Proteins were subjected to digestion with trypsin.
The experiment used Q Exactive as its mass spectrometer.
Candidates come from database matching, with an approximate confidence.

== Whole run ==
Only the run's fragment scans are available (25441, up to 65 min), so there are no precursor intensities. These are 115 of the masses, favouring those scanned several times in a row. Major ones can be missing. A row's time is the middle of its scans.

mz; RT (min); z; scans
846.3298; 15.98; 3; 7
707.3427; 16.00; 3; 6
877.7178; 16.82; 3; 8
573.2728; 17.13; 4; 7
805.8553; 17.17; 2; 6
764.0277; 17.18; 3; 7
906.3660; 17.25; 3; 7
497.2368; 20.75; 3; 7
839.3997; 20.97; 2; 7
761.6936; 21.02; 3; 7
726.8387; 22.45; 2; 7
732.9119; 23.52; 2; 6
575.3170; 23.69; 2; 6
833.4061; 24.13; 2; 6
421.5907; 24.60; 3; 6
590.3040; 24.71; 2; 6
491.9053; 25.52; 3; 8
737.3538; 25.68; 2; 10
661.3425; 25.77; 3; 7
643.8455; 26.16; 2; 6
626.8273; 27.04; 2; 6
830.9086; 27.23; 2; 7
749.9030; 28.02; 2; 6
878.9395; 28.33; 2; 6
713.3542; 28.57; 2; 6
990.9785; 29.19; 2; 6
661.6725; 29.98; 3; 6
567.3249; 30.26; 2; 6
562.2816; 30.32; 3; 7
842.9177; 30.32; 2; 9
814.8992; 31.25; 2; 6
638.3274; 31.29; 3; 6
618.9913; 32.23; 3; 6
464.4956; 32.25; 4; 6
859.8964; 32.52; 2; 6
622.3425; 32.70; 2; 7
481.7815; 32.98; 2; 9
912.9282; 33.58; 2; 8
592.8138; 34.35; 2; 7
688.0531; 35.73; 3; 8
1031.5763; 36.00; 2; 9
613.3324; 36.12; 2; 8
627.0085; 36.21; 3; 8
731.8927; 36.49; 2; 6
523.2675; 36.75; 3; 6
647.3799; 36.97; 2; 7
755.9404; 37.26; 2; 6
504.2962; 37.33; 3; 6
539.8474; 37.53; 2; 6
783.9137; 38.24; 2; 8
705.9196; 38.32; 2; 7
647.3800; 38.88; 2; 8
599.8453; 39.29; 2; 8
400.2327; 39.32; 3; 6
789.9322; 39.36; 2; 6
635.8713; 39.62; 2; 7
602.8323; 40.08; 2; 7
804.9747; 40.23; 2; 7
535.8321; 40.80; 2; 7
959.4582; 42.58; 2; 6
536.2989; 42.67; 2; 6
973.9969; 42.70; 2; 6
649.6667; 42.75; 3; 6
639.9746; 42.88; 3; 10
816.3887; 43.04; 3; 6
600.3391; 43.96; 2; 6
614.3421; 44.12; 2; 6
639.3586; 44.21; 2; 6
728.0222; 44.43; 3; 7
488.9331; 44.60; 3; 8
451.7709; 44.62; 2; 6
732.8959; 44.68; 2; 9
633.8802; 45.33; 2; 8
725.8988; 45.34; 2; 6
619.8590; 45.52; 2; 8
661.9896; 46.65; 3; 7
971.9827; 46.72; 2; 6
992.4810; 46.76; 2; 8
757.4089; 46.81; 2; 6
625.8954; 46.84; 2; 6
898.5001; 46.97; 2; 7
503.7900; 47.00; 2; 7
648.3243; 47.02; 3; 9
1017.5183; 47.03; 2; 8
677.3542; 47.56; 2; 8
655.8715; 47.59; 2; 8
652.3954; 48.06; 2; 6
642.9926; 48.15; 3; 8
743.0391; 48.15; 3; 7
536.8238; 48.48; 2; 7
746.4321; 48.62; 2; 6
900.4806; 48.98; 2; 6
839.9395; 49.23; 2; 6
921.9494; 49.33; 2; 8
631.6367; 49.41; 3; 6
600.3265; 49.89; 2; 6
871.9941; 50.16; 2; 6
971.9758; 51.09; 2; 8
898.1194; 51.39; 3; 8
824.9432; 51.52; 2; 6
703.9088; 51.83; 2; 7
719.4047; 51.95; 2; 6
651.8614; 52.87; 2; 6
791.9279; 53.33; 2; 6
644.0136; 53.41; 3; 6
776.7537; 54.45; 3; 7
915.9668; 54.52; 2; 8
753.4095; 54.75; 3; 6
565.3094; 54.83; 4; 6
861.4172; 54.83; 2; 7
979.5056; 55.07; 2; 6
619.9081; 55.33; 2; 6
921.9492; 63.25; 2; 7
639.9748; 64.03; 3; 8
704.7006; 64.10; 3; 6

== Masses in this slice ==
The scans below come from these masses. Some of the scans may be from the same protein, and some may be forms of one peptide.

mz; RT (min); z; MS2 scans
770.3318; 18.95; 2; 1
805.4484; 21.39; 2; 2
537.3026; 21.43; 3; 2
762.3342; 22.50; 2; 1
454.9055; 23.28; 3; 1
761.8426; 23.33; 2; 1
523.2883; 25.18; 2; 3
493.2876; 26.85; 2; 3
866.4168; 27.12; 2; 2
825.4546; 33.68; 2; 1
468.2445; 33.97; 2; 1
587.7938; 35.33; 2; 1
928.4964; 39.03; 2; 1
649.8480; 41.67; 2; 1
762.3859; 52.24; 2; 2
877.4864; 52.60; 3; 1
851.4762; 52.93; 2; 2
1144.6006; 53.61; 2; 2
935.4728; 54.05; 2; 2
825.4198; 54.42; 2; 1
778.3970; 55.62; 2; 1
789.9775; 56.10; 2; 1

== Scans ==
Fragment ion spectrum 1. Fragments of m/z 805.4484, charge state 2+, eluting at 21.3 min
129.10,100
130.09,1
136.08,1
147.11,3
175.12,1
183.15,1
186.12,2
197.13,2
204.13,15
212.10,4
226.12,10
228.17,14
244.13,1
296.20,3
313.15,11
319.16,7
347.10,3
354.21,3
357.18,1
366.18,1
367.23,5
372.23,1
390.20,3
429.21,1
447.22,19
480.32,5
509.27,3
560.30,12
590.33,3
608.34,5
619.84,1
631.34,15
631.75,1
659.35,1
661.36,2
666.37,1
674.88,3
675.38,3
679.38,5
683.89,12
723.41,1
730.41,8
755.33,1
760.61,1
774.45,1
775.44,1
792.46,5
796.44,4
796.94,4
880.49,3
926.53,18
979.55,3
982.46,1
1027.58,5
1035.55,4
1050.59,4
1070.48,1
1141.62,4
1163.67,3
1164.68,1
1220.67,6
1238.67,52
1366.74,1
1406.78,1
Possible peptides: {"GSVKPNTPVVAIGADGK": 0.99}
Annotation: [(129.10, "y1-H2O"), (130.09, "y1-NH3"), (147.11, "y1"), (186.12, "y2-H2O"), (197.13, "internal PV"), (204.13, "y2"), (212.10, "internal PN"), (226.12, "b3-H2O"), (228.17, "internal VK"), (244.13, "b3"), (296.20, "internal PVV"), (313.15, "internal PNT"), (319.16, "y3"), (354.21, "b4-H2O"), (357.18, "internal IGAD"), (367.23, "internal PVVA"), (372.23, "b4"), (390.20, "y4"), (429.21, "y5-H2O"), (447.22, "y5"), (480.32, "internal PVVAI"), (509.27, "internal PNTPV"), (560.30, "y6"), (608.34, "internal PNTPVV"), (619.84, "y13²⁺"), (631.34, "y7"), (666.37, "b7-H2O"), (674.88, "y14-H2O²⁺"), (675.38, "y14-NH3²⁺"), (683.89, "y14²⁺"), (730.41, "y8"), (796.44, "p-H2O²⁺"), (796.94, "p-NH3²⁺"), (880.49, "b9"), (926.53, "y10"), (979.55, "b10"), (1027.58, "y11"), (1050.59, "b11"), (1141.62, "y12"), (1163.67, "b12"), (1220.67, "y13-H2O"), (1238.67, "y13")]

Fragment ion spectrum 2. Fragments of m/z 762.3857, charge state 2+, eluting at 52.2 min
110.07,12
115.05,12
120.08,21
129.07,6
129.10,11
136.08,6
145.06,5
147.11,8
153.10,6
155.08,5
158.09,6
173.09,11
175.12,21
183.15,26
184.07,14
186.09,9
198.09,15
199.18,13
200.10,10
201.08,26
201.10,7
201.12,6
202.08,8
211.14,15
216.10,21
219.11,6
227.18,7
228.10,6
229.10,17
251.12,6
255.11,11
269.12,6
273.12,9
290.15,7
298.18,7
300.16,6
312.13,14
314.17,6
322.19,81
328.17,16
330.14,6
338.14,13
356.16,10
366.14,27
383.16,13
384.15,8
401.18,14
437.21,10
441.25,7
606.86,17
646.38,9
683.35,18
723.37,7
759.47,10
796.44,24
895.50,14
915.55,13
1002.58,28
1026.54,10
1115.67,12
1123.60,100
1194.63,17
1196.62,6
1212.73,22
Possible peptides: {"GGSQAPMVLFVDFR": 0.99}
Annotation: [(115.05, "b2"), (120.08, "F immonium"), (145.06, "internal GS"), (158.09, "y1-NH3"), (175.12, "y1"), (184.07, "b3-H2O"), (198.09, "internal SQ-H2O"), (200.10, "internal QA"), (202.08, "b3"), (216.10, "internal SQ"), (229.10, "internal PM"), (255.11, "internal GSQ-H2O"), (273.12, "internal GSQ"), (312.13, "b4-H2O"), (322.19, "y2"), (328.17, "internal PMV"), (330.14, "b4"), (383.16, "b5-H2O"), (384.15, "b5-NH3"), (401.18, "b5"), (437.21, "y3"), (441.25, "internal PMVL"), (683.35, "y5"), (796.44, "y6"), (895.50, "y7"), (1026.54, "y8"), (1123.60, "y9"), (1194.63, "y10")]

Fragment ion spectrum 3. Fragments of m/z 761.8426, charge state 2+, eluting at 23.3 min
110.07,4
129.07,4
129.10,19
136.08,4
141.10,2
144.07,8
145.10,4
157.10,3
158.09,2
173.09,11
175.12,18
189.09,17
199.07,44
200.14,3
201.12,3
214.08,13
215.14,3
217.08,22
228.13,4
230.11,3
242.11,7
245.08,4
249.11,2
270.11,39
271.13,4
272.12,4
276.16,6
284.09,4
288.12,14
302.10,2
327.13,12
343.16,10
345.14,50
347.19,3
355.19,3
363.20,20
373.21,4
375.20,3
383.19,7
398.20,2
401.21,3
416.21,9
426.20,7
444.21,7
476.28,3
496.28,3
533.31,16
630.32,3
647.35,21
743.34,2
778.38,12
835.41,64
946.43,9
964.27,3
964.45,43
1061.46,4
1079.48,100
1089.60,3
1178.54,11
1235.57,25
Possible peptides: {"DTAGVDEGMNGLSTR": 0.99}
Annotation: [(129.07, "internal AG"), (129.10, "internal GV-CO"), (145.10, "internal TA-CO"), (157.10, "internal GV"), (158.09, "y1-NH3"), (173.09, "internal TA"), (175.12, "y1"), (189.09, "a2"), (199.07, "b2-H2O"), (201.12, "internal LS"), (217.08, "b2"), (228.13, "internal AGV"), (230.11, "internal TAG"), (245.08, "internal DE"), (270.11, "b3-H2O"), (272.12, "internal GVD"), (284.09, "internal DEG-H2O"), (288.12, "b3"), (302.10, "internal DEG"), (327.13, "b4-H2O"), (343.16, "internal AGVD"), (345.14, "b4"), (363.20, "y3"), (416.21, "a5"), (426.20, "b5-H2O"), (444.21, "b5"), (476.28, "y4"), (533.31, "y5"), (630.32, "y6-NH3"), (647.35, "y6"), (778.38, "y7"), (835.41, "y8"), (964.45, "y9"), (1061.46, "y10-H2O"), (1079.48, "y10"), (1178.54, "y11"), (1235.57, "y12")]

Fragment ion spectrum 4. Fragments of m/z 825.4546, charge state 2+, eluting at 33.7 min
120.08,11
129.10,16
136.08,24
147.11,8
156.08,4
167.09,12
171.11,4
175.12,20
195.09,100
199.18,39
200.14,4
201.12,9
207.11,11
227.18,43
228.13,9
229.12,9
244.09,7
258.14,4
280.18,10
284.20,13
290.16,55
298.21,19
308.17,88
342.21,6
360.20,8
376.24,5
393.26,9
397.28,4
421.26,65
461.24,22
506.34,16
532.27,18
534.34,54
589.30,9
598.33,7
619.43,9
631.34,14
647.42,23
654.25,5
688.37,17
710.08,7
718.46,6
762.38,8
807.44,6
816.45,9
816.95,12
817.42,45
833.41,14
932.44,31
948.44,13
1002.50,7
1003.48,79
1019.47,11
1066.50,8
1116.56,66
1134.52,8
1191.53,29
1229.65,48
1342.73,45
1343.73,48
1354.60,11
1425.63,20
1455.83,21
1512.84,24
Possible peptides: {"HGILLIADEVQTGAGR": 0.99}
Annotation: [(167.09, "a2"), (171.11, "internal GI"), (175.12, "y1"), (195.09, "b2"), (200.14, "internal VQ-CO"), (201.12, "internal EV-CO"), (228.13, "internal VQ"), (229.12, "internal EV"), (280.18, "a3"), (284.20, "internal GIL"), (290.16, "b3-H2O"), (308.17, "b3"), (360.20, "y4"), (393.26, "a4"), (397.28, "internal GILL"), (421.26, "b4"), (506.34, "a5"), (534.34, "b5"), (589.30, "y6"), (619.43, "a6"), (647.42, "b6"), (688.37, "y7"), (718.46, "b7"), (816.45, "p-H2O²⁺"), (816.95, "p-H2O²⁺ isotope"), (817.42, "y8"), (932.44, "y9"), (1003.48, "y10"), (1116.56, "y11"), (1229.65, "y12"), (1342.73, "y13"), (1343.73, "y13 isotope"), (1455.83, "y14"), (1512.84, "y15")]
Probably mixed in: IIAYGDADAMVAGGAEK [z=2] - y1 147.11, b2 227.18, b3 298.21, y5 461.24, y6 532.27, y7 631.34, y8 762.38, y10 948.44, y13 1191.53, y14 1354.60, y15 1425.63

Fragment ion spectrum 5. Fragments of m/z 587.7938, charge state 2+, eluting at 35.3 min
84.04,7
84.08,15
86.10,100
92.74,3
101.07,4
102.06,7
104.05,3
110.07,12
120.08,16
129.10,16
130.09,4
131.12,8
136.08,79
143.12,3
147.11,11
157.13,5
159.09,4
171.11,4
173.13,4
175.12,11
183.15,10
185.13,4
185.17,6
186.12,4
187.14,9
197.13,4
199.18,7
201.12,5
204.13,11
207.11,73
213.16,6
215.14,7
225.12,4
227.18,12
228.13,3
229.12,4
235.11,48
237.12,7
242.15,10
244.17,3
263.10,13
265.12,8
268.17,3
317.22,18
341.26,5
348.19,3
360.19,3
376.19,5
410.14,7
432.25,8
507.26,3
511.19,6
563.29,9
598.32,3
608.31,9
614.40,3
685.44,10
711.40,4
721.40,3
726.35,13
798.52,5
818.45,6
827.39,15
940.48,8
Possible peptides: {"AYLTYMDLGK": 0.99}
Annotation: [(84.08, "K-NH3 immonium"), (86.10, "L/I immonium"), (104.05, "M immonium"), (129.10, "y1-H2O"), (130.09, "y1-NH3"), (136.08, "Y immonium"), (143.12, "internal LG-CO"), (147.11, "y1"), (171.11, "internal LG"), (186.12, "y2-H2O"), (187.14, "internal LT-CO"), (197.13, "internal LT-H2O"), (201.12, "internal DL-CO"), (204.13, "y2"), (207.11, "a2"), (215.14, "internal LT"), (229.12, "internal DL"), (235.11, "b2"), (237.12, "internal TY-CO"), (265.12, "internal TY"), (317.22, "y3"), (348.19, "b3"), (410.14, "internal YMD"), (432.25, "y4"), (511.19, "internal TYMD"), (563.29, "y5"), (726.35, "y6"), (827.39, "y7"), (940.48, "y8")]
Probably mixed in: DFLIATLKPR [z=2] - y1 175.12, b2 263.10, b3 376.19, y5 614.40, y6 685.44, y7 798.52

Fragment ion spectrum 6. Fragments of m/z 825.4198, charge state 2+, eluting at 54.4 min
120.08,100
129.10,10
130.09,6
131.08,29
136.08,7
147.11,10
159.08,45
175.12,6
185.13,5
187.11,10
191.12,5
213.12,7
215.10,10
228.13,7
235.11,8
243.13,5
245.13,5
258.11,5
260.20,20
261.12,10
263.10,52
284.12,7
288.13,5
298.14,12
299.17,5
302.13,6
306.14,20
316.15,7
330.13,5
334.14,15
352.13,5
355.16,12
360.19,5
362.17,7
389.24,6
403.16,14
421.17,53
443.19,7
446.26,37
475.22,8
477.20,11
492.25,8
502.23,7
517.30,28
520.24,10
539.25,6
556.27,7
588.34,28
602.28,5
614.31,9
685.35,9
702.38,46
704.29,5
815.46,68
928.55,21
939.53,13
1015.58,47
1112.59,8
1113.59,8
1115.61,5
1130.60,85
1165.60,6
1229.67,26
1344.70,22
Possible peptides: {"SAFDVDSIINAAGELK": 0.99}
Annotation: [(120.08, "F immonium"), (129.10, "y1-H2O"), (130.09, "y1-NH3"), (131.08, "a2"), (147.11, "y1"), (159.08, "b2"), (187.11, "internal DV-CO"), (215.10, "internal DV"), (228.13, "internal IN"), (235.11, "internal FD-CO"), (243.13, "internal EL"), (258.11, "internal AGE"), (260.20, "y2"), (263.10, "internal FD"), (284.12, "internal VDS-H2O"), (288.13, "b3-H2O"), (299.17, "internal INA"), (302.13, "internal VDS"), (306.14, "b3"), (330.13, "internal DVD"), (334.14, "internal AFD"), (362.17, "internal FDV"), (389.24, "y3"), (403.16, "b4-H2O"), (421.17, "b4"), (446.26, "y4"), (477.20, "internal FDVD"), (492.25, "a5"), (502.23, "b5-H2O"), (517.30, "y5"), (520.24, "b5"), (588.34, "y6"), (685.35, "y7-NH3"), (702.38, "y7"), (704.29, "b7-H2O"), (815.46, "y8"), (928.55, "y9"), (1015.58, "y10"), (1112.59, "y11-H2O"), (1113.59, "y11-NH3"), (1130.60, "y11"), (1229.67, "y12"), (1344.70, "y13")]

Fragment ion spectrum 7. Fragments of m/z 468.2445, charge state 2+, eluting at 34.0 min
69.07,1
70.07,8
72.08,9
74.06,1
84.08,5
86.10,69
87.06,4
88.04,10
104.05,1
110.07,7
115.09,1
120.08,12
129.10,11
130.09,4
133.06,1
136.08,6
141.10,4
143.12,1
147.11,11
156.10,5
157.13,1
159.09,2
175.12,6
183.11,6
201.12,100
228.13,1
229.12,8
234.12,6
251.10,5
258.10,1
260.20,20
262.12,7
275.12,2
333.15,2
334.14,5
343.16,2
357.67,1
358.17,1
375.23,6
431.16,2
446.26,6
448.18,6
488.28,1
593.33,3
Possible peptides: {"DINFADLK": 0.99}
Annotation: [(84.08, "K-NH3 immonium"), (86.10, "L/I immonium"), (87.06, "N immonium"), (88.04, "a1"), (120.08, "F immonium"), (129.10, "y1-H2O"), (130.09, "y1-NH3"), (147.11, "y1"), (201.12, "a2"), (228.13, "internal IN"), (229.12, "b2"), (234.12, "internal NF-CO"), (260.20, "y2"), (262.12, "internal NF"), (333.15, "internal NFA"), (334.14, "internal FAD"), (343.16, "b3"), (446.26, "y4"), (448.18, "internal NFAD"), (593.33, "y5")]

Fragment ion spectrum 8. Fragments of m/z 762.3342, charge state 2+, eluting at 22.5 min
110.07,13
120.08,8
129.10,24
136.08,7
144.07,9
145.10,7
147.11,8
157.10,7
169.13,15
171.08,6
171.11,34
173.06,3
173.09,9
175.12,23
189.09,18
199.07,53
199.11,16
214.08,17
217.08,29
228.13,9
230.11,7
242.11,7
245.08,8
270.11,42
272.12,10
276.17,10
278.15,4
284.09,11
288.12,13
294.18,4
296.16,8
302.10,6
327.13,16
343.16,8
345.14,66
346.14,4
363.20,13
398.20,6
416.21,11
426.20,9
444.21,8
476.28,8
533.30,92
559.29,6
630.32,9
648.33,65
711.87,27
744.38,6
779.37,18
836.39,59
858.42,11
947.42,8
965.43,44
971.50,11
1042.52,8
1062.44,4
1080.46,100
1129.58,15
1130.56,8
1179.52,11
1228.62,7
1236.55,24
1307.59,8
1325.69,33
Against scan 3, the neutral mass is about 0.98 Da heavier. Recurring here: that scan's b2, b3, b4, b5, y1, y3, y4 and y5. Moved by the same mass: scan 3's y6 to 648.33, y7 to 779.37, y8 to 836.39, y9 to 965.43, y10 to 1080.46.
Possible peptides: {"DTAGVDEGMN[+0.9840]GLSTR": 0.99}
Annotation: [(129.10, "internal GV-CO"), (145.10, "internal TA-CO"), (157.10, "internal GV"), (171.11, "internal GL"), (173.06, "internal N[+0.9840]G"), (173.09, "internal TA"), (175.12, "y1"), (189.09, "a2"), (199.07, "b2-H2O"), (217.08, "b2"), (228.13, "internal AGV"), (230.11, "internal TAG"), (245.08, "internal DE"), (270.11, "b3-H2O"), (272.12, "internal GVD"), (276.17, "y2"), (284.09, "internal DEG-H2O"), (288.12, "b3"), (302.10, "internal DEG"), (327.13, "b4-H2O"), (343.16, "internal AGVD"), (345.14, "b4"), (363.20, "y3"), (416.21, "a5"), (426.20, "b5-H2O"), (444.21, "b5"), (476.28, "y4"), (533.30, "y5"), (630.32, "y6-H2O"), (648.33, "y6"), (779.37, "y7"), (836.39, "y8"), (947.42, "y9-H2O"), (965.43, "y9"), (1062.44, "y10-H2O"), (1080.46, "y10"), (1179.52, "y11"), (1236.55, "y12"), (1307.59, "y13")]

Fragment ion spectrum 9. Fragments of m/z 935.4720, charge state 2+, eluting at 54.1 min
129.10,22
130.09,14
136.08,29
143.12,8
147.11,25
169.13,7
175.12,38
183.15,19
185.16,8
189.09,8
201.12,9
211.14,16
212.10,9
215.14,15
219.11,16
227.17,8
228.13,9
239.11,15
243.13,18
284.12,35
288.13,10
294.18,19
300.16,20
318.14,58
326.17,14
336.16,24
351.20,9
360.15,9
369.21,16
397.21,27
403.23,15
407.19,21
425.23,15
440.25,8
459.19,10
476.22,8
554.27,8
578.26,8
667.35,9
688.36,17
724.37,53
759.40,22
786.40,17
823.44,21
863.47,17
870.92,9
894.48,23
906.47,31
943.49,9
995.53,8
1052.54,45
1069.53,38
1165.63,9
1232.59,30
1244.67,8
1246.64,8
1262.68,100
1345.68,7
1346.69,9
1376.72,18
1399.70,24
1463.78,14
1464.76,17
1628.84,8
Possible peptides: {"STFASNPLGTAVGLEMFK": 0.99}
Annotation: [(129.10, "y1-H2O"), (130.09, "y1-NH3"), (147.11, "y1"), (183.15, "internal PL-CO"), (189.09, "b2"), (211.14, "internal PL"), (212.10, "internal NP"), (215.14, "internal LE-CO"), (219.11, "internal FA"), (228.13, "internal AVG"), (243.13, "internal LE"), (294.18, "y2"), (300.16, "internal GLE"), (318.14, "b3-H2O"), (336.16, "b3"), (369.21, "internal PLGT"), (407.19, "b4"), (425.23, "y3"), (440.25, "internal PLGTA"), (476.22, "b5-H2O"), (554.27, "y4"), (667.35, "y5"), (724.37, "y6"), (823.44, "y7"), (894.48, "y8"), (995.53, "y9"), (1052.54, "y10"), (1165.63, "y11"), (1244.67, "y12-H2O"), (1262.68, "y12"), (1376.72, "y13")]

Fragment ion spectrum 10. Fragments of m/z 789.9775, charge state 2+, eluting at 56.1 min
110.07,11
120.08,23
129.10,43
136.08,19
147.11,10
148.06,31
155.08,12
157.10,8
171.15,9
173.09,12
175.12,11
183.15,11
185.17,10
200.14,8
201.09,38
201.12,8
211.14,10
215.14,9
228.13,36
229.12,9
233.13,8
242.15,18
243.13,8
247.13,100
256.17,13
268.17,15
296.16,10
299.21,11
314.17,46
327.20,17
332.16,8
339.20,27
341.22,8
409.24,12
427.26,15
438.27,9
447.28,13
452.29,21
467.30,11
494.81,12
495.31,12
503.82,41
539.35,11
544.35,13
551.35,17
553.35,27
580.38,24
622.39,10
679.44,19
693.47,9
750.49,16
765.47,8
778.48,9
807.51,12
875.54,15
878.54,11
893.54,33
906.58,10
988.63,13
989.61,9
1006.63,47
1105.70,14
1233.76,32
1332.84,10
Possible peptides: {"EALLKPLQLVAGVVE": 0.99}
Annotation: [(129.10, "internal GV-CO"), (148.06, "y1"), (157.10, "internal GV"), (173.09, "a2"), (183.15, "internal PL-CO"), (201.09, "b2"), (211.14, "internal PL"), (228.13, "internal VAG"), (229.12, "y2-H2O"), (242.15, "internal LQ"), (247.13, "y2"), (256.17, "internal GVV"), (296.16, "b3-H2O"), (314.17, "b3"), (327.20, "internal VAGV"), (339.20, "internal PLQ"), (341.22, "internal QLV"), (409.24, "b4-H2O"), (427.26, "b4"), (438.27, "b8-H2O²⁺"), (447.28, "b8²⁺"), (452.29, "internal PLQL"), (467.30, "internal KPLQ"), (494.81, "b9-H2O²⁺"), (495.31, "b9-H2O²⁺ isotope"), (503.82, "b9²⁺"), (544.35, "b10-H2O²⁺"), (551.35, "internal PLQLV"), (553.35, "b10²⁺"), (622.39, "internal PLQLVA"), (875.54, "b8-H2O"), (893.54, "b8"), (988.63, "b9-H2O"), (989.61, "b9-NH3"), (1006.63, "b9"), (1105.70, "b10"), (1233.76, "b12")]

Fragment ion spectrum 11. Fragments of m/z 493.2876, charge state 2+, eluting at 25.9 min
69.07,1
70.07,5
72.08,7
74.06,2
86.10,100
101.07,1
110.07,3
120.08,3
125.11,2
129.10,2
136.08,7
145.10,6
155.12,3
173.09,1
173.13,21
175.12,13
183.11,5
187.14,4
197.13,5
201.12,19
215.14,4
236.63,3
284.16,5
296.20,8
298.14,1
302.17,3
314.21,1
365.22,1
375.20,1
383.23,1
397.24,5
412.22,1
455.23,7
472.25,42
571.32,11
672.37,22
Possible peptides: {"LSITVPAER": 0.99}
Annotation: [(70.07, "P immonium"), (72.08, "V immonium"), (74.06, "T immonium"), (86.10, "L/I immonium"), (173.13, "a2"), (175.12, "y1"), (183.11, "b2-H2O"), (187.14, "internal IT-CO"), (197.13, "internal VP"), (201.12, "b2"), (215.14, "internal IT"), (236.63, "y4²⁺"), (284.16, "internal SIT-H2O"), (296.20, "b3-H2O"), (298.14, "internal PAE"), (302.17, "internal SIT"), (314.21, "b3"), (375.20, "y3"), (397.24, "b4-H2O"), (455.23, "y4-NH3"), (472.25, "y4"), (571.32, "y5"), (672.37, "y6")]

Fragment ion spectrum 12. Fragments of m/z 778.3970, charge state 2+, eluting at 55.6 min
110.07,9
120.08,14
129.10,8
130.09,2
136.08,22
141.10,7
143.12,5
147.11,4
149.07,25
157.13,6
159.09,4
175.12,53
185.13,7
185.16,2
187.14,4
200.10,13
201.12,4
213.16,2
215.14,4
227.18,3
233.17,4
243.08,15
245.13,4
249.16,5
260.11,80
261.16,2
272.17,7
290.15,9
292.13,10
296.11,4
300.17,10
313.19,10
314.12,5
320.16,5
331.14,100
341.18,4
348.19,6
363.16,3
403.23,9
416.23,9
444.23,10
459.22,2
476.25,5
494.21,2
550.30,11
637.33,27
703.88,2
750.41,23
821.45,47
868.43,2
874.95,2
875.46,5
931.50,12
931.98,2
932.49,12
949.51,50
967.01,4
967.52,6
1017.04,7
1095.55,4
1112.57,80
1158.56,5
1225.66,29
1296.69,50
Possible peptides: {"MQALYQALSFIDR": 0.99}
Annotation: [(120.08, "F immonium"), (136.08, "Y immonium"), (157.13, "internal AL-CO"), (175.12, "y1"), (185.13, "internal AL"), (200.10, "internal QA"), (201.12, "internal LS"), (233.17, "internal FI-CO"), (243.08, "b2-NH3"), (260.11, "b2"), (261.16, "internal FI"), (290.15, "y2"), (292.13, "internal YQ"), (313.19, "internal QAL"), (314.12, "b3-NH3"), (331.14, "b3"), (348.19, "internal ALY"), (403.23, "y3"), (416.23, "a4"), (444.23, "b4"), (476.25, "internal QALY"), (550.30, "y4"), (637.33, "y5"), (703.88, "y12-H2O²⁺"), (750.41, "y6"), (821.45, "y7"), (931.50, "y8-H2O"), (932.49, "y8-NH3"), (949.51, "y8"), (1095.55, "y9-NH3"), (1112.57, "y9"), (1225.66, "y10"), (1296.69, "y11")]

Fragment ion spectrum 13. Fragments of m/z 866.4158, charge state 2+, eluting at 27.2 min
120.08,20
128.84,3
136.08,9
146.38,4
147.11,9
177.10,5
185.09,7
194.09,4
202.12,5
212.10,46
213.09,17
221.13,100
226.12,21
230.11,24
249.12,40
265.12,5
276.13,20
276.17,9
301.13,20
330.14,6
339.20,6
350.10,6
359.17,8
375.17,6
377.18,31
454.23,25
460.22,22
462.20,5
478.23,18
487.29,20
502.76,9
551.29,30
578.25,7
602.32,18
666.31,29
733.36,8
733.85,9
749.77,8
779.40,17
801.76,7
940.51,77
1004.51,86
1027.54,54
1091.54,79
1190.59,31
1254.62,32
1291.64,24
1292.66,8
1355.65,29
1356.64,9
Possible peptides: {"TFQTYSPQIDSM[+15.9949]AVK": 0.99}
Annotation: [(120.08, "F immonium"), (136.08, "Y immonium"), (147.11, "y1"), (185.09, "internal SP"), (202.12, "internal QT-CO"), (212.10, "internal QT-H2O"), (221.13, "a2"), (226.12, "internal PQ"), (230.11, "internal QT"), (249.12, "b2"), (265.12, "internal TY"), (276.13, "internal FQ"), (339.20, "internal PQI"), (350.10, "internal DSM[+15.9949]"), (359.17, "b3-H2O"), (377.18, "b3"), (454.23, "y8²⁺"), (460.22, "b4-H2O"), (478.23, "b4"), (487.29, "y5-CH4SO"), (502.76, "y9²⁺"), (551.29, "y5"), (602.32, "y6-CH4SO"), (666.31, "y6"), (733.36, "y13-H2O²⁺"), (733.85, "y13-H2O²⁺ isotope"), (779.40, "y7"), (940.51, "y9-CH4SO"), (1004.51, "y9"), (1027.54, "y10-CH4SO"), (1091.54, "y10"), (1355.65, "y12")]

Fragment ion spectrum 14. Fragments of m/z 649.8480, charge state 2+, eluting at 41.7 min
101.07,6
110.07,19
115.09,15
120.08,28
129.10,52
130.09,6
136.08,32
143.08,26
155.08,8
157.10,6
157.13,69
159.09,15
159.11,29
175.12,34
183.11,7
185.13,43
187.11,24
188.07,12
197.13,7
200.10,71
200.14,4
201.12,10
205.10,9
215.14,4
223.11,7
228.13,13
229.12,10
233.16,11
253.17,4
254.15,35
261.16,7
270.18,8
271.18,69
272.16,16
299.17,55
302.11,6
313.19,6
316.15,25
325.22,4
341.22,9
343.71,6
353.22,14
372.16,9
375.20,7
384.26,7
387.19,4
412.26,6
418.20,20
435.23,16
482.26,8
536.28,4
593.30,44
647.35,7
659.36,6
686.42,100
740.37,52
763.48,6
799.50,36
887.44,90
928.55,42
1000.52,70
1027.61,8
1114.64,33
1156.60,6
Possible peptides: {"AAGVIFFGTPYR": 0.99}
Annotation: [(115.09, "a2"), (120.08, "F immonium"), (129.10, "internal GV-CO"), (136.08, "Y immonium"), (143.08, "b2"), (157.10, "internal GV"), (175.12, "y1"), (200.10, "b3"), (205.10, "internal FG"), (228.13, "internal AGV"), (233.16, "internal IF-CO"), (261.16, "internal IF"), (270.18, "internal GVI"), (271.18, "a4"), (299.17, "b4"), (341.22, "internal AGVI"), (384.26, "a5"), (412.26, "b5"), (418.20, "y3-NH3"), (435.23, "y3"), (536.28, "y4"), (593.30, "y5"), (740.37, "y6"), (887.44, "y7"), (1000.52, "y8")]

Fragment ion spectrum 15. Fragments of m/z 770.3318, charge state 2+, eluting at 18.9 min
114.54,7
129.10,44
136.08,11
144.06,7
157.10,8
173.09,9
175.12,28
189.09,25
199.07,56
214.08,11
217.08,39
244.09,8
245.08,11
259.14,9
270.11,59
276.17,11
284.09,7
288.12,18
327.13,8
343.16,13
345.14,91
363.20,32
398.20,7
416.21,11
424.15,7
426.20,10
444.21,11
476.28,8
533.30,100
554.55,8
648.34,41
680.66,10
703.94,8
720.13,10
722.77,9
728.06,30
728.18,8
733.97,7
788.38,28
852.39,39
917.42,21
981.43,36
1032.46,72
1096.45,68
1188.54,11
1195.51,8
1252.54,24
Relative to scan 8, the neutral mass is about 16.00 Da heavier. The peaks in common include scan 8's b3, b4, b5, y1, y2, y3, y4 and y5. Shifted by that mass: scan 8's y8 to 852.39, y9 to 981.43, y10 to 1096.45, y12 to 1252.54.
Possible peptides: {"DTAGVDEGM[+15.9949]N[+0.9840]GLSTR": 0.99}
Annotation: [(129.10, "internal GV-CO"), (157.10, "internal GV"), (173.09, "internal TA"), (175.12, "y1"), (189.09, "a2"), (199.07, "b2-H2O"), (217.08, "b2"), (245.08, "internal DE"), (259.14, "y2-NH3"), (270.11, "b3-H2O"), (276.17, "y2"), (288.12, "b3"), (327.13, "b4-H2O"), (343.16, "internal AGVD"), (345.14, "b4"), (363.20, "y3"), (416.21, "a5"), (426.20, "b5-H2O"), (444.21, "b5"), (476.28, "y4"), (533.30, "y5"), (788.38, "y8-CH4SO"), (852.39, "y8"), (981.43, "y9"), (1032.46, "y10-CH4SO"), (1096.45, "y10"), (1252.54, "y12")]

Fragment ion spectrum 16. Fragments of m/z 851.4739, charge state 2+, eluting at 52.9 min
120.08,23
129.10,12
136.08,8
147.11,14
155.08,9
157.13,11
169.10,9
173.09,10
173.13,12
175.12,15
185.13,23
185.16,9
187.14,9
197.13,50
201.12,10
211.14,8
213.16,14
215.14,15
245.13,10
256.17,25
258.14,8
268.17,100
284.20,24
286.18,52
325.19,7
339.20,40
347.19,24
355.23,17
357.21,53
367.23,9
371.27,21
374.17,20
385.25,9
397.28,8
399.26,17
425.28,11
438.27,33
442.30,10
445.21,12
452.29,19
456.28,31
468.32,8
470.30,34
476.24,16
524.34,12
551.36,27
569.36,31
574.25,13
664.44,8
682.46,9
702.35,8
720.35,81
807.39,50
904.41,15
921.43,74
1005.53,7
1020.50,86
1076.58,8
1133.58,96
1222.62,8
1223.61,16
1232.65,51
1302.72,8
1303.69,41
Possible peptides: {"LTALAVLVNSPFEAEK": 0.99}
Annotation: [(120.08, "F immonium"), (129.10, "y1-H2O"), (147.11, "y1"), (155.08, "internal TA-H2O"), (157.13, "internal AL-CO"), (173.09, "internal TA"), (185.13, "internal AL"), (185.16, "internal VL-CO"), (187.14, "a2"), (197.13, "b2-H2O"), (213.16, "internal VL"), (215.14, "b2"), (245.13, "internal PF"), (256.17, "internal ALA"), (258.14, "y2-H2O"), (268.17, "b3-H2O"), (284.20, "internal LAV"), (286.18, "b3"), (347.19, "y3"), (355.23, "internal ALAV"), (357.21, "internal TALA"), (371.27, "a4"), (374.17, "internal PFE"), (397.28, "internal LAVL"), (399.26, "b4"), (442.30, "a5"), (445.21, "internal PFEA"), (452.29, "b5-H2O"), (470.30, "b5"), (476.24, "y4"), (551.36, "b6-H2O"), (569.36, "b6"), (574.25, "internal PFEAE"), (664.44, "b7-H2O"), (702.35, "y6-H2O"), (720.35, "y6"), (807.39, "y7"), (904.41, "y8-NH3"), (921.43, "y8"), (1020.50, "y9"), (1133.58, "y10"), (1232.65, "y11"), (1303.69, "y12")]

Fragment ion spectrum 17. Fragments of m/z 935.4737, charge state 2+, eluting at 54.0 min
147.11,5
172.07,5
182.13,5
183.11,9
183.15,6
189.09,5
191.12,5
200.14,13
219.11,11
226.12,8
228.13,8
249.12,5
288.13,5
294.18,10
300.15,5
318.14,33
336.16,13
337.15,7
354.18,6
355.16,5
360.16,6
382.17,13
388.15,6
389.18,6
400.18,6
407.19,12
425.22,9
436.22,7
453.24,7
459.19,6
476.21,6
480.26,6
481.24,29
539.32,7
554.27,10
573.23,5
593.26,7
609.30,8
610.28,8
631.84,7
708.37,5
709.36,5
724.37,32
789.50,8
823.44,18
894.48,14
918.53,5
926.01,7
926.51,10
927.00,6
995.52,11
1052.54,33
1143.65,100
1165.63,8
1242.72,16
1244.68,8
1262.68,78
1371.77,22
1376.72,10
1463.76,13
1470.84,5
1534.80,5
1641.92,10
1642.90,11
Same precursor as scan 9 and at about the same time. The peaks in common include scan 9's y6, y7, y8, y9, y10, y11, y12 and y13.
Possible peptides: {"STFASNPLGTAVGLEMFK": 0.99}
Annotation: [(147.11, "y1"), (189.09, "b2"), (191.12, "internal FA-CO"), (219.11, "internal FA"), (228.13, "internal AVG"), (249.12, "internal TF"), (294.18, "y2"), (300.15, "internal GLE"), (318.14, "b3-H2O"), (336.16, "b3"), (389.18, "b4-H2O"), (407.19, "b4"), (425.22, "y3"), (476.21, "b5-H2O"), (539.32, "internal PLGTAV"), (554.27, "y4"), (631.84, "y12²⁺"), (724.37, "y6"), (823.44, "y7"), (894.48, "y8"), (995.52, "y9"), (1052.54, "y10"), (1165.63, "y11"), (1244.68, "y12-H2O"), (1262.68, "y12"), (1376.72, "y13"), (1463.76, "y14"), (1534.80, "y15")]

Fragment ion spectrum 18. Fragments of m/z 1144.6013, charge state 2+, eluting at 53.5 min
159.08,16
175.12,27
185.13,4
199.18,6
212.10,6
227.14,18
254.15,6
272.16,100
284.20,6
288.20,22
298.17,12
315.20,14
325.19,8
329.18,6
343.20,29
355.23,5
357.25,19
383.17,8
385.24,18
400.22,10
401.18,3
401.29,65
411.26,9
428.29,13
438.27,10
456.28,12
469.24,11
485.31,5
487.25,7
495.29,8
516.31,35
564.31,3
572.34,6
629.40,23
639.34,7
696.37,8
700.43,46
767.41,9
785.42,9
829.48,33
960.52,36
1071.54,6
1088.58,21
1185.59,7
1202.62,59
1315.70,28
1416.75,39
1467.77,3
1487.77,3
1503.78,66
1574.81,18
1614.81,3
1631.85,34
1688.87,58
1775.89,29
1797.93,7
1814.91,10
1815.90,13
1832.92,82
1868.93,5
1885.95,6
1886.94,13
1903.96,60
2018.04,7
Possible peptides: {"TGLIAGSGGASTLNQMEALDILR": 0.99}
Annotation: [(159.08, "b2"), (175.12, "y1"), (185.13, "internal IA"), (254.15, "b3-H2O"), (272.16, "b3"), (284.20, "internal GLI"), (288.20, "y2"), (329.18, "internal TLN"), (355.23, "internal GLIA"), (357.25, "a4"), (385.24, "b4"), (401.29, "y3"), (428.29, "a5"), (438.27, "b5-H2O"), (456.28, "b5"), (495.29, "b6-H2O"), (516.31, "y4"), (629.40, "y5"), (639.34, "b8-H2O"), (696.37, "b9-H2O"), (700.43, "y6"), (767.41, "b10-H2O"), (785.42, "b10"), (829.48, "y7"), (960.52, "y8"), (1071.54, "y9-NH3"), (1088.58, "y9"), (1185.59, "y10-NH3"), (1202.62, "y10"), (1315.70, "y11"), (1416.75, "y12"), (1503.78, "y13"), (1574.81, "y14"), (1614.81, "y15-NH3"), (1631.85, "y15"), (1688.87, "y16"), (1775.89, "y17"), (1814.91, "y18-H2O"), (1815.90, "y18-NH3"), (1832.92, "y18"), (1885.95, "y19-H2O"), (1886.94, "y19-NH3"), (1903.96, "y19")]

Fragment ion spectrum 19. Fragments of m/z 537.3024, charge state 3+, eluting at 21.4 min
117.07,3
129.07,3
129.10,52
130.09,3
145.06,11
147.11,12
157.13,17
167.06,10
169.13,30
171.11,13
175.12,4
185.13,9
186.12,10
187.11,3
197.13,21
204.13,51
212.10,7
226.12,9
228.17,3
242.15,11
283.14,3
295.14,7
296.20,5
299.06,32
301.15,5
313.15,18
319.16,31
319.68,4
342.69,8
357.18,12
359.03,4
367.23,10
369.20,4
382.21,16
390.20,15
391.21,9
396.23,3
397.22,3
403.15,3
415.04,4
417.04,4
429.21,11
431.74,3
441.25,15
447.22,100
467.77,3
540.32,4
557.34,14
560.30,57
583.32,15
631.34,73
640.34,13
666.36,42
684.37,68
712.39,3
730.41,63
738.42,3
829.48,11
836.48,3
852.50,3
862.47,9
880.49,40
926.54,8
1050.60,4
Same neutral mass as scan 1, at another charge and at about the same time. The peaks in common include scan 1's y2, y3, y4, y5, y6, y7, y8 and y10.
Possible peptides: {"GSVKPNTPVVAIGADGK": 0.99}
Annotation: [(117.07, "a2"), (129.07, "internal GA"), (129.10, "y1-H2O"), (130.09, "y1-NH3"), (145.06, "b2"), (147.11, "y1"), (157.13, "internal AI-CO"), (169.13, "internal PV-CO"), (171.11, "internal VA"), (185.13, "internal AI"), (186.12, "y2-H2O"), (187.11, "y2-NH3"), (197.13, "internal PV"), (204.13, "y2"), (212.10, "internal PN"), (226.12, "b3-H2O"), (228.17, "internal VK"), (242.15, "internal AIG"), (295.14, "internal PNT-H2O"), (296.20, "internal PVV"), (301.15, "y3-H2O"), (313.15, "internal PNT"), (319.16, "y3"), (342.69, "b7²⁺"), (357.18, "internal IGAD"), (367.23, "internal PVVA"), (382.21, "b8-H2O²⁺"), (390.20, "y4"), (391.21, "b8²⁺"), (429.21, "y5-H2O"), (431.74, "b9-H2O²⁺"), (441.25, "internal KPNT"), (447.22, "y5"), (560.30, "y6"), (583.32, "b6"), (631.34, "y7"), (666.36, "b7-H2O"), (684.37, "b7"), (712.39, "y8-H2O"), (730.41, "y8"), (829.48, "y9"), (862.47, "b9-H2O"), (880.49, "b9"), (926.54, "y10"), (1050.60, "b11")]

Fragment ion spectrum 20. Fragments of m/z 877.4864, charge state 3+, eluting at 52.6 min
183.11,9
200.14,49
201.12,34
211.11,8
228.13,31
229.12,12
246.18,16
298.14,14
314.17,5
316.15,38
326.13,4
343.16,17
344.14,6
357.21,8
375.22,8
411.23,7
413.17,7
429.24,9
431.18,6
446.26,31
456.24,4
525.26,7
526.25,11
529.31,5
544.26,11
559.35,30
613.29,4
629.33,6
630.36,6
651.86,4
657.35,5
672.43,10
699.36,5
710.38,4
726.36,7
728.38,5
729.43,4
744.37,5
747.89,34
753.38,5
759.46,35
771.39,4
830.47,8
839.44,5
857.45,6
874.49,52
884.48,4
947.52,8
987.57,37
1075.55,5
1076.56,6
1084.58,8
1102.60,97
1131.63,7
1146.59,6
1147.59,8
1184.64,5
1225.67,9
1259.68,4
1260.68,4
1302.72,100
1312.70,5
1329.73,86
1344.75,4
Possible peptides: {"IPFLQSDKVDLILANMTVTPERK with an M+2 precursor": 0.75}
Annotation: [(529.31, "y4"), (630.36, "y5"), (729.43, "y6"), (830.47, "y7"), (1075.55, "y9"), (1076.56, "y9 isotope"), (1146.59, "y10"), (1147.59, "y10 isotope"), (1259.68, "y11"), (1260.68, "y11 isotope")]

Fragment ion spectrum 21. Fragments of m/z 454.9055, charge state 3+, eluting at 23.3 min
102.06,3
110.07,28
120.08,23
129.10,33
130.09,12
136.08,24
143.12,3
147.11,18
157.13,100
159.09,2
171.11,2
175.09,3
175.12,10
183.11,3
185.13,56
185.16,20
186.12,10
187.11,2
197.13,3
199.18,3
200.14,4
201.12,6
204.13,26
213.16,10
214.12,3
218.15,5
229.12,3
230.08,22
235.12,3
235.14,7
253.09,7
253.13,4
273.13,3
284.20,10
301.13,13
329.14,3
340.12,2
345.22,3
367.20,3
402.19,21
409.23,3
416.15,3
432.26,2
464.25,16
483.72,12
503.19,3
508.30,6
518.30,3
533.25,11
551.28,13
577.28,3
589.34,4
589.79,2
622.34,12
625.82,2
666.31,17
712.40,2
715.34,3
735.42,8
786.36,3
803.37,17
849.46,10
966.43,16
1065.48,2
Possible peptides: {"IALVYHDSPYGK": 0.99}
Annotation: [(110.07, "H immonium"), (129.10, "y1-H2O"), (130.09, "y1-NH3"), (136.08, "Y immonium"), (147.11, "y1"), (157.13, "a2"), (185.13, "b2"), (185.16, "internal LV-CO"), (186.12, "y2-H2O"), (187.11, "y2-NH3"), (204.13, "y2"), (213.16, "internal LV"), (253.09, "internal HD"), (273.13, "internal YH-CO"), (284.20, "internal ALV"), (301.13, "internal YH"), (340.12, "internal HDS"), (367.20, "y3"), (402.19, "y7²⁺"), (464.25, "y4"), (483.72, "y8²⁺"), (503.19, "internal YHDS"), (533.25, "y9²⁺"), (551.28, "y5"), (589.79, "y10²⁺"), (666.31, "y6"), (803.37, "y7"), (966.43, "y8")]

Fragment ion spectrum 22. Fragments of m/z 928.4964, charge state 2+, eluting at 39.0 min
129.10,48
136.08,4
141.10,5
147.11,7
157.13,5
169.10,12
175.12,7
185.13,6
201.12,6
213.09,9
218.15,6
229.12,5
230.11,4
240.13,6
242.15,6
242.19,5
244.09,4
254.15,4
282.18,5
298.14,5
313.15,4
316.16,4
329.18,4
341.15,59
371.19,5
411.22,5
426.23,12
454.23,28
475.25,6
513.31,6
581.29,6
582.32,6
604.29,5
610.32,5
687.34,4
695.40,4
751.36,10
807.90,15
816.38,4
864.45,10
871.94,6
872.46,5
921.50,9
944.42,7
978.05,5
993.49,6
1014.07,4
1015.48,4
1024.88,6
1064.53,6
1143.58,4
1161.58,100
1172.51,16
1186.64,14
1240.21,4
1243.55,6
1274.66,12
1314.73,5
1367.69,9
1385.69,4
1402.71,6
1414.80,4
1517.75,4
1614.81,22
Possible peptides: {"IKPDQLPAELFEEQAK": 0.99}
Annotation: [(129.10, "y1-H2O"), (141.10, "internal PA-CO"), (147.11, "y1"), (169.10, "internal PA"), (201.12, "y2-NH3"), (213.09, "internal PD"), (218.15, "y2"), (242.15, "internal QL"), (242.19, "b2"), (244.09, "internal DQ"), (282.18, "internal LPA"), (298.14, "internal PAE"), (329.18, "y3-NH3"), (341.15, "internal PDQ"), (411.22, "internal LPAE"), (454.23, "internal PDQL"), (475.25, "y4"), (581.29, "y10²⁺"), (582.32, "b5"), (604.29, "y5"), (687.34, "internal PAELFE"), (695.40, "b6"), (751.36, "y6"), (807.90, "y14²⁺"), (864.45, "y7"), (993.49, "y8"), (1064.53, "y9"), (1143.58, "y10-H2O"), (1161.58, "y10"), (1274.66, "y11"), (1385.69, "y12-NH3"), (1402.71, "y12"), (1517.75, "y13"), (1614.81, "y14")]

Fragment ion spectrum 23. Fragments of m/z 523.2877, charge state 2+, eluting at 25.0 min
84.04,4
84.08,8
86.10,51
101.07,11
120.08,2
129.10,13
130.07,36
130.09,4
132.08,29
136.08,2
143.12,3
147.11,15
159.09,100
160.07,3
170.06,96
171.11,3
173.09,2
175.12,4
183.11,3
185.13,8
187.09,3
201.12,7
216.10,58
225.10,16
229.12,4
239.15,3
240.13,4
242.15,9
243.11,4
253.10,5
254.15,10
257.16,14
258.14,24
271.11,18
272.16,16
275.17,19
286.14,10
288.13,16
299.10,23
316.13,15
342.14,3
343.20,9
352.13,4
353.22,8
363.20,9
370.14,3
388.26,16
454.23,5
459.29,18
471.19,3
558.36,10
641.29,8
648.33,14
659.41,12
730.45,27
Possible peptides: {"WEATVALQK": 0.99}
Annotation: [(84.04, "E-H2O immonium"), (84.08, "K-NH3 immonium"), (86.10, "L/I immonium"), (101.07, "Q immonium"), (129.10, "y1-H2O"), (130.09, "y1-NH3"), (147.11, "y1"), (159.09, "W immonium"), (254.15, "internal ATV-H2O"), (257.16, "y2-H2O"), (258.14, "y2-NH3"), (272.16, "internal ATV"), (275.17, "y2"), (288.13, "a2"), (316.13, "b2"), (343.20, "internal ATVA"), (388.26, "y3"), (459.29, "y4"), (558.36, "y5"), (659.41, "y6"), (730.45, "y7")]

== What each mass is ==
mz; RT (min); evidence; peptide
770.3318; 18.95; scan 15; DTAGVDEGM[+15.9949]N[+0.9840]GLSTR
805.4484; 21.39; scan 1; GSVKPNTPVVAIGADGK
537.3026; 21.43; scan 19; GSVKPNTPVVAIGADGK
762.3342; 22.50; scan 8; DTAGVDEGMN[+0.9840]GLSTR
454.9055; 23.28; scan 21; IALVYHDSPYGK
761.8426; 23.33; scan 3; DTAGVDEGMNGLSTR
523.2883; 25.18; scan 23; WEATVALQK
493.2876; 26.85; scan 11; LSITVPAER
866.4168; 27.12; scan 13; TFQTYSPQIDSM[+15.9949]AVK
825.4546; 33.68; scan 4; HGILLIADEVQTGAGR
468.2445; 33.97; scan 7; DINFADLK
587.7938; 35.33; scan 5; AYLTYMDLGK
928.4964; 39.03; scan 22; IKPDQLPAELFEEQAK
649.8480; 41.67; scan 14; AAGVIFFGTPYR
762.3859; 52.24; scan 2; GGSQAPMVLFVDFR
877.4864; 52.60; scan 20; IPFLQSDKVDLILANMTVTPERK with an M+2 precursor (uncertain)
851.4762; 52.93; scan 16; LTALAVLVNSPFEAEK
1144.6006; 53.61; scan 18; TGLIAGSGGASTLNQMEALDILR
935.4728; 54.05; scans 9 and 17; STFASNPLGTAVGLEMFK
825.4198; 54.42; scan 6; SAFDVDSIINAAGELK
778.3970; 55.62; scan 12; MQALYQALSFIDR
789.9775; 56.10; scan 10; EALLKPLQLVAGVVE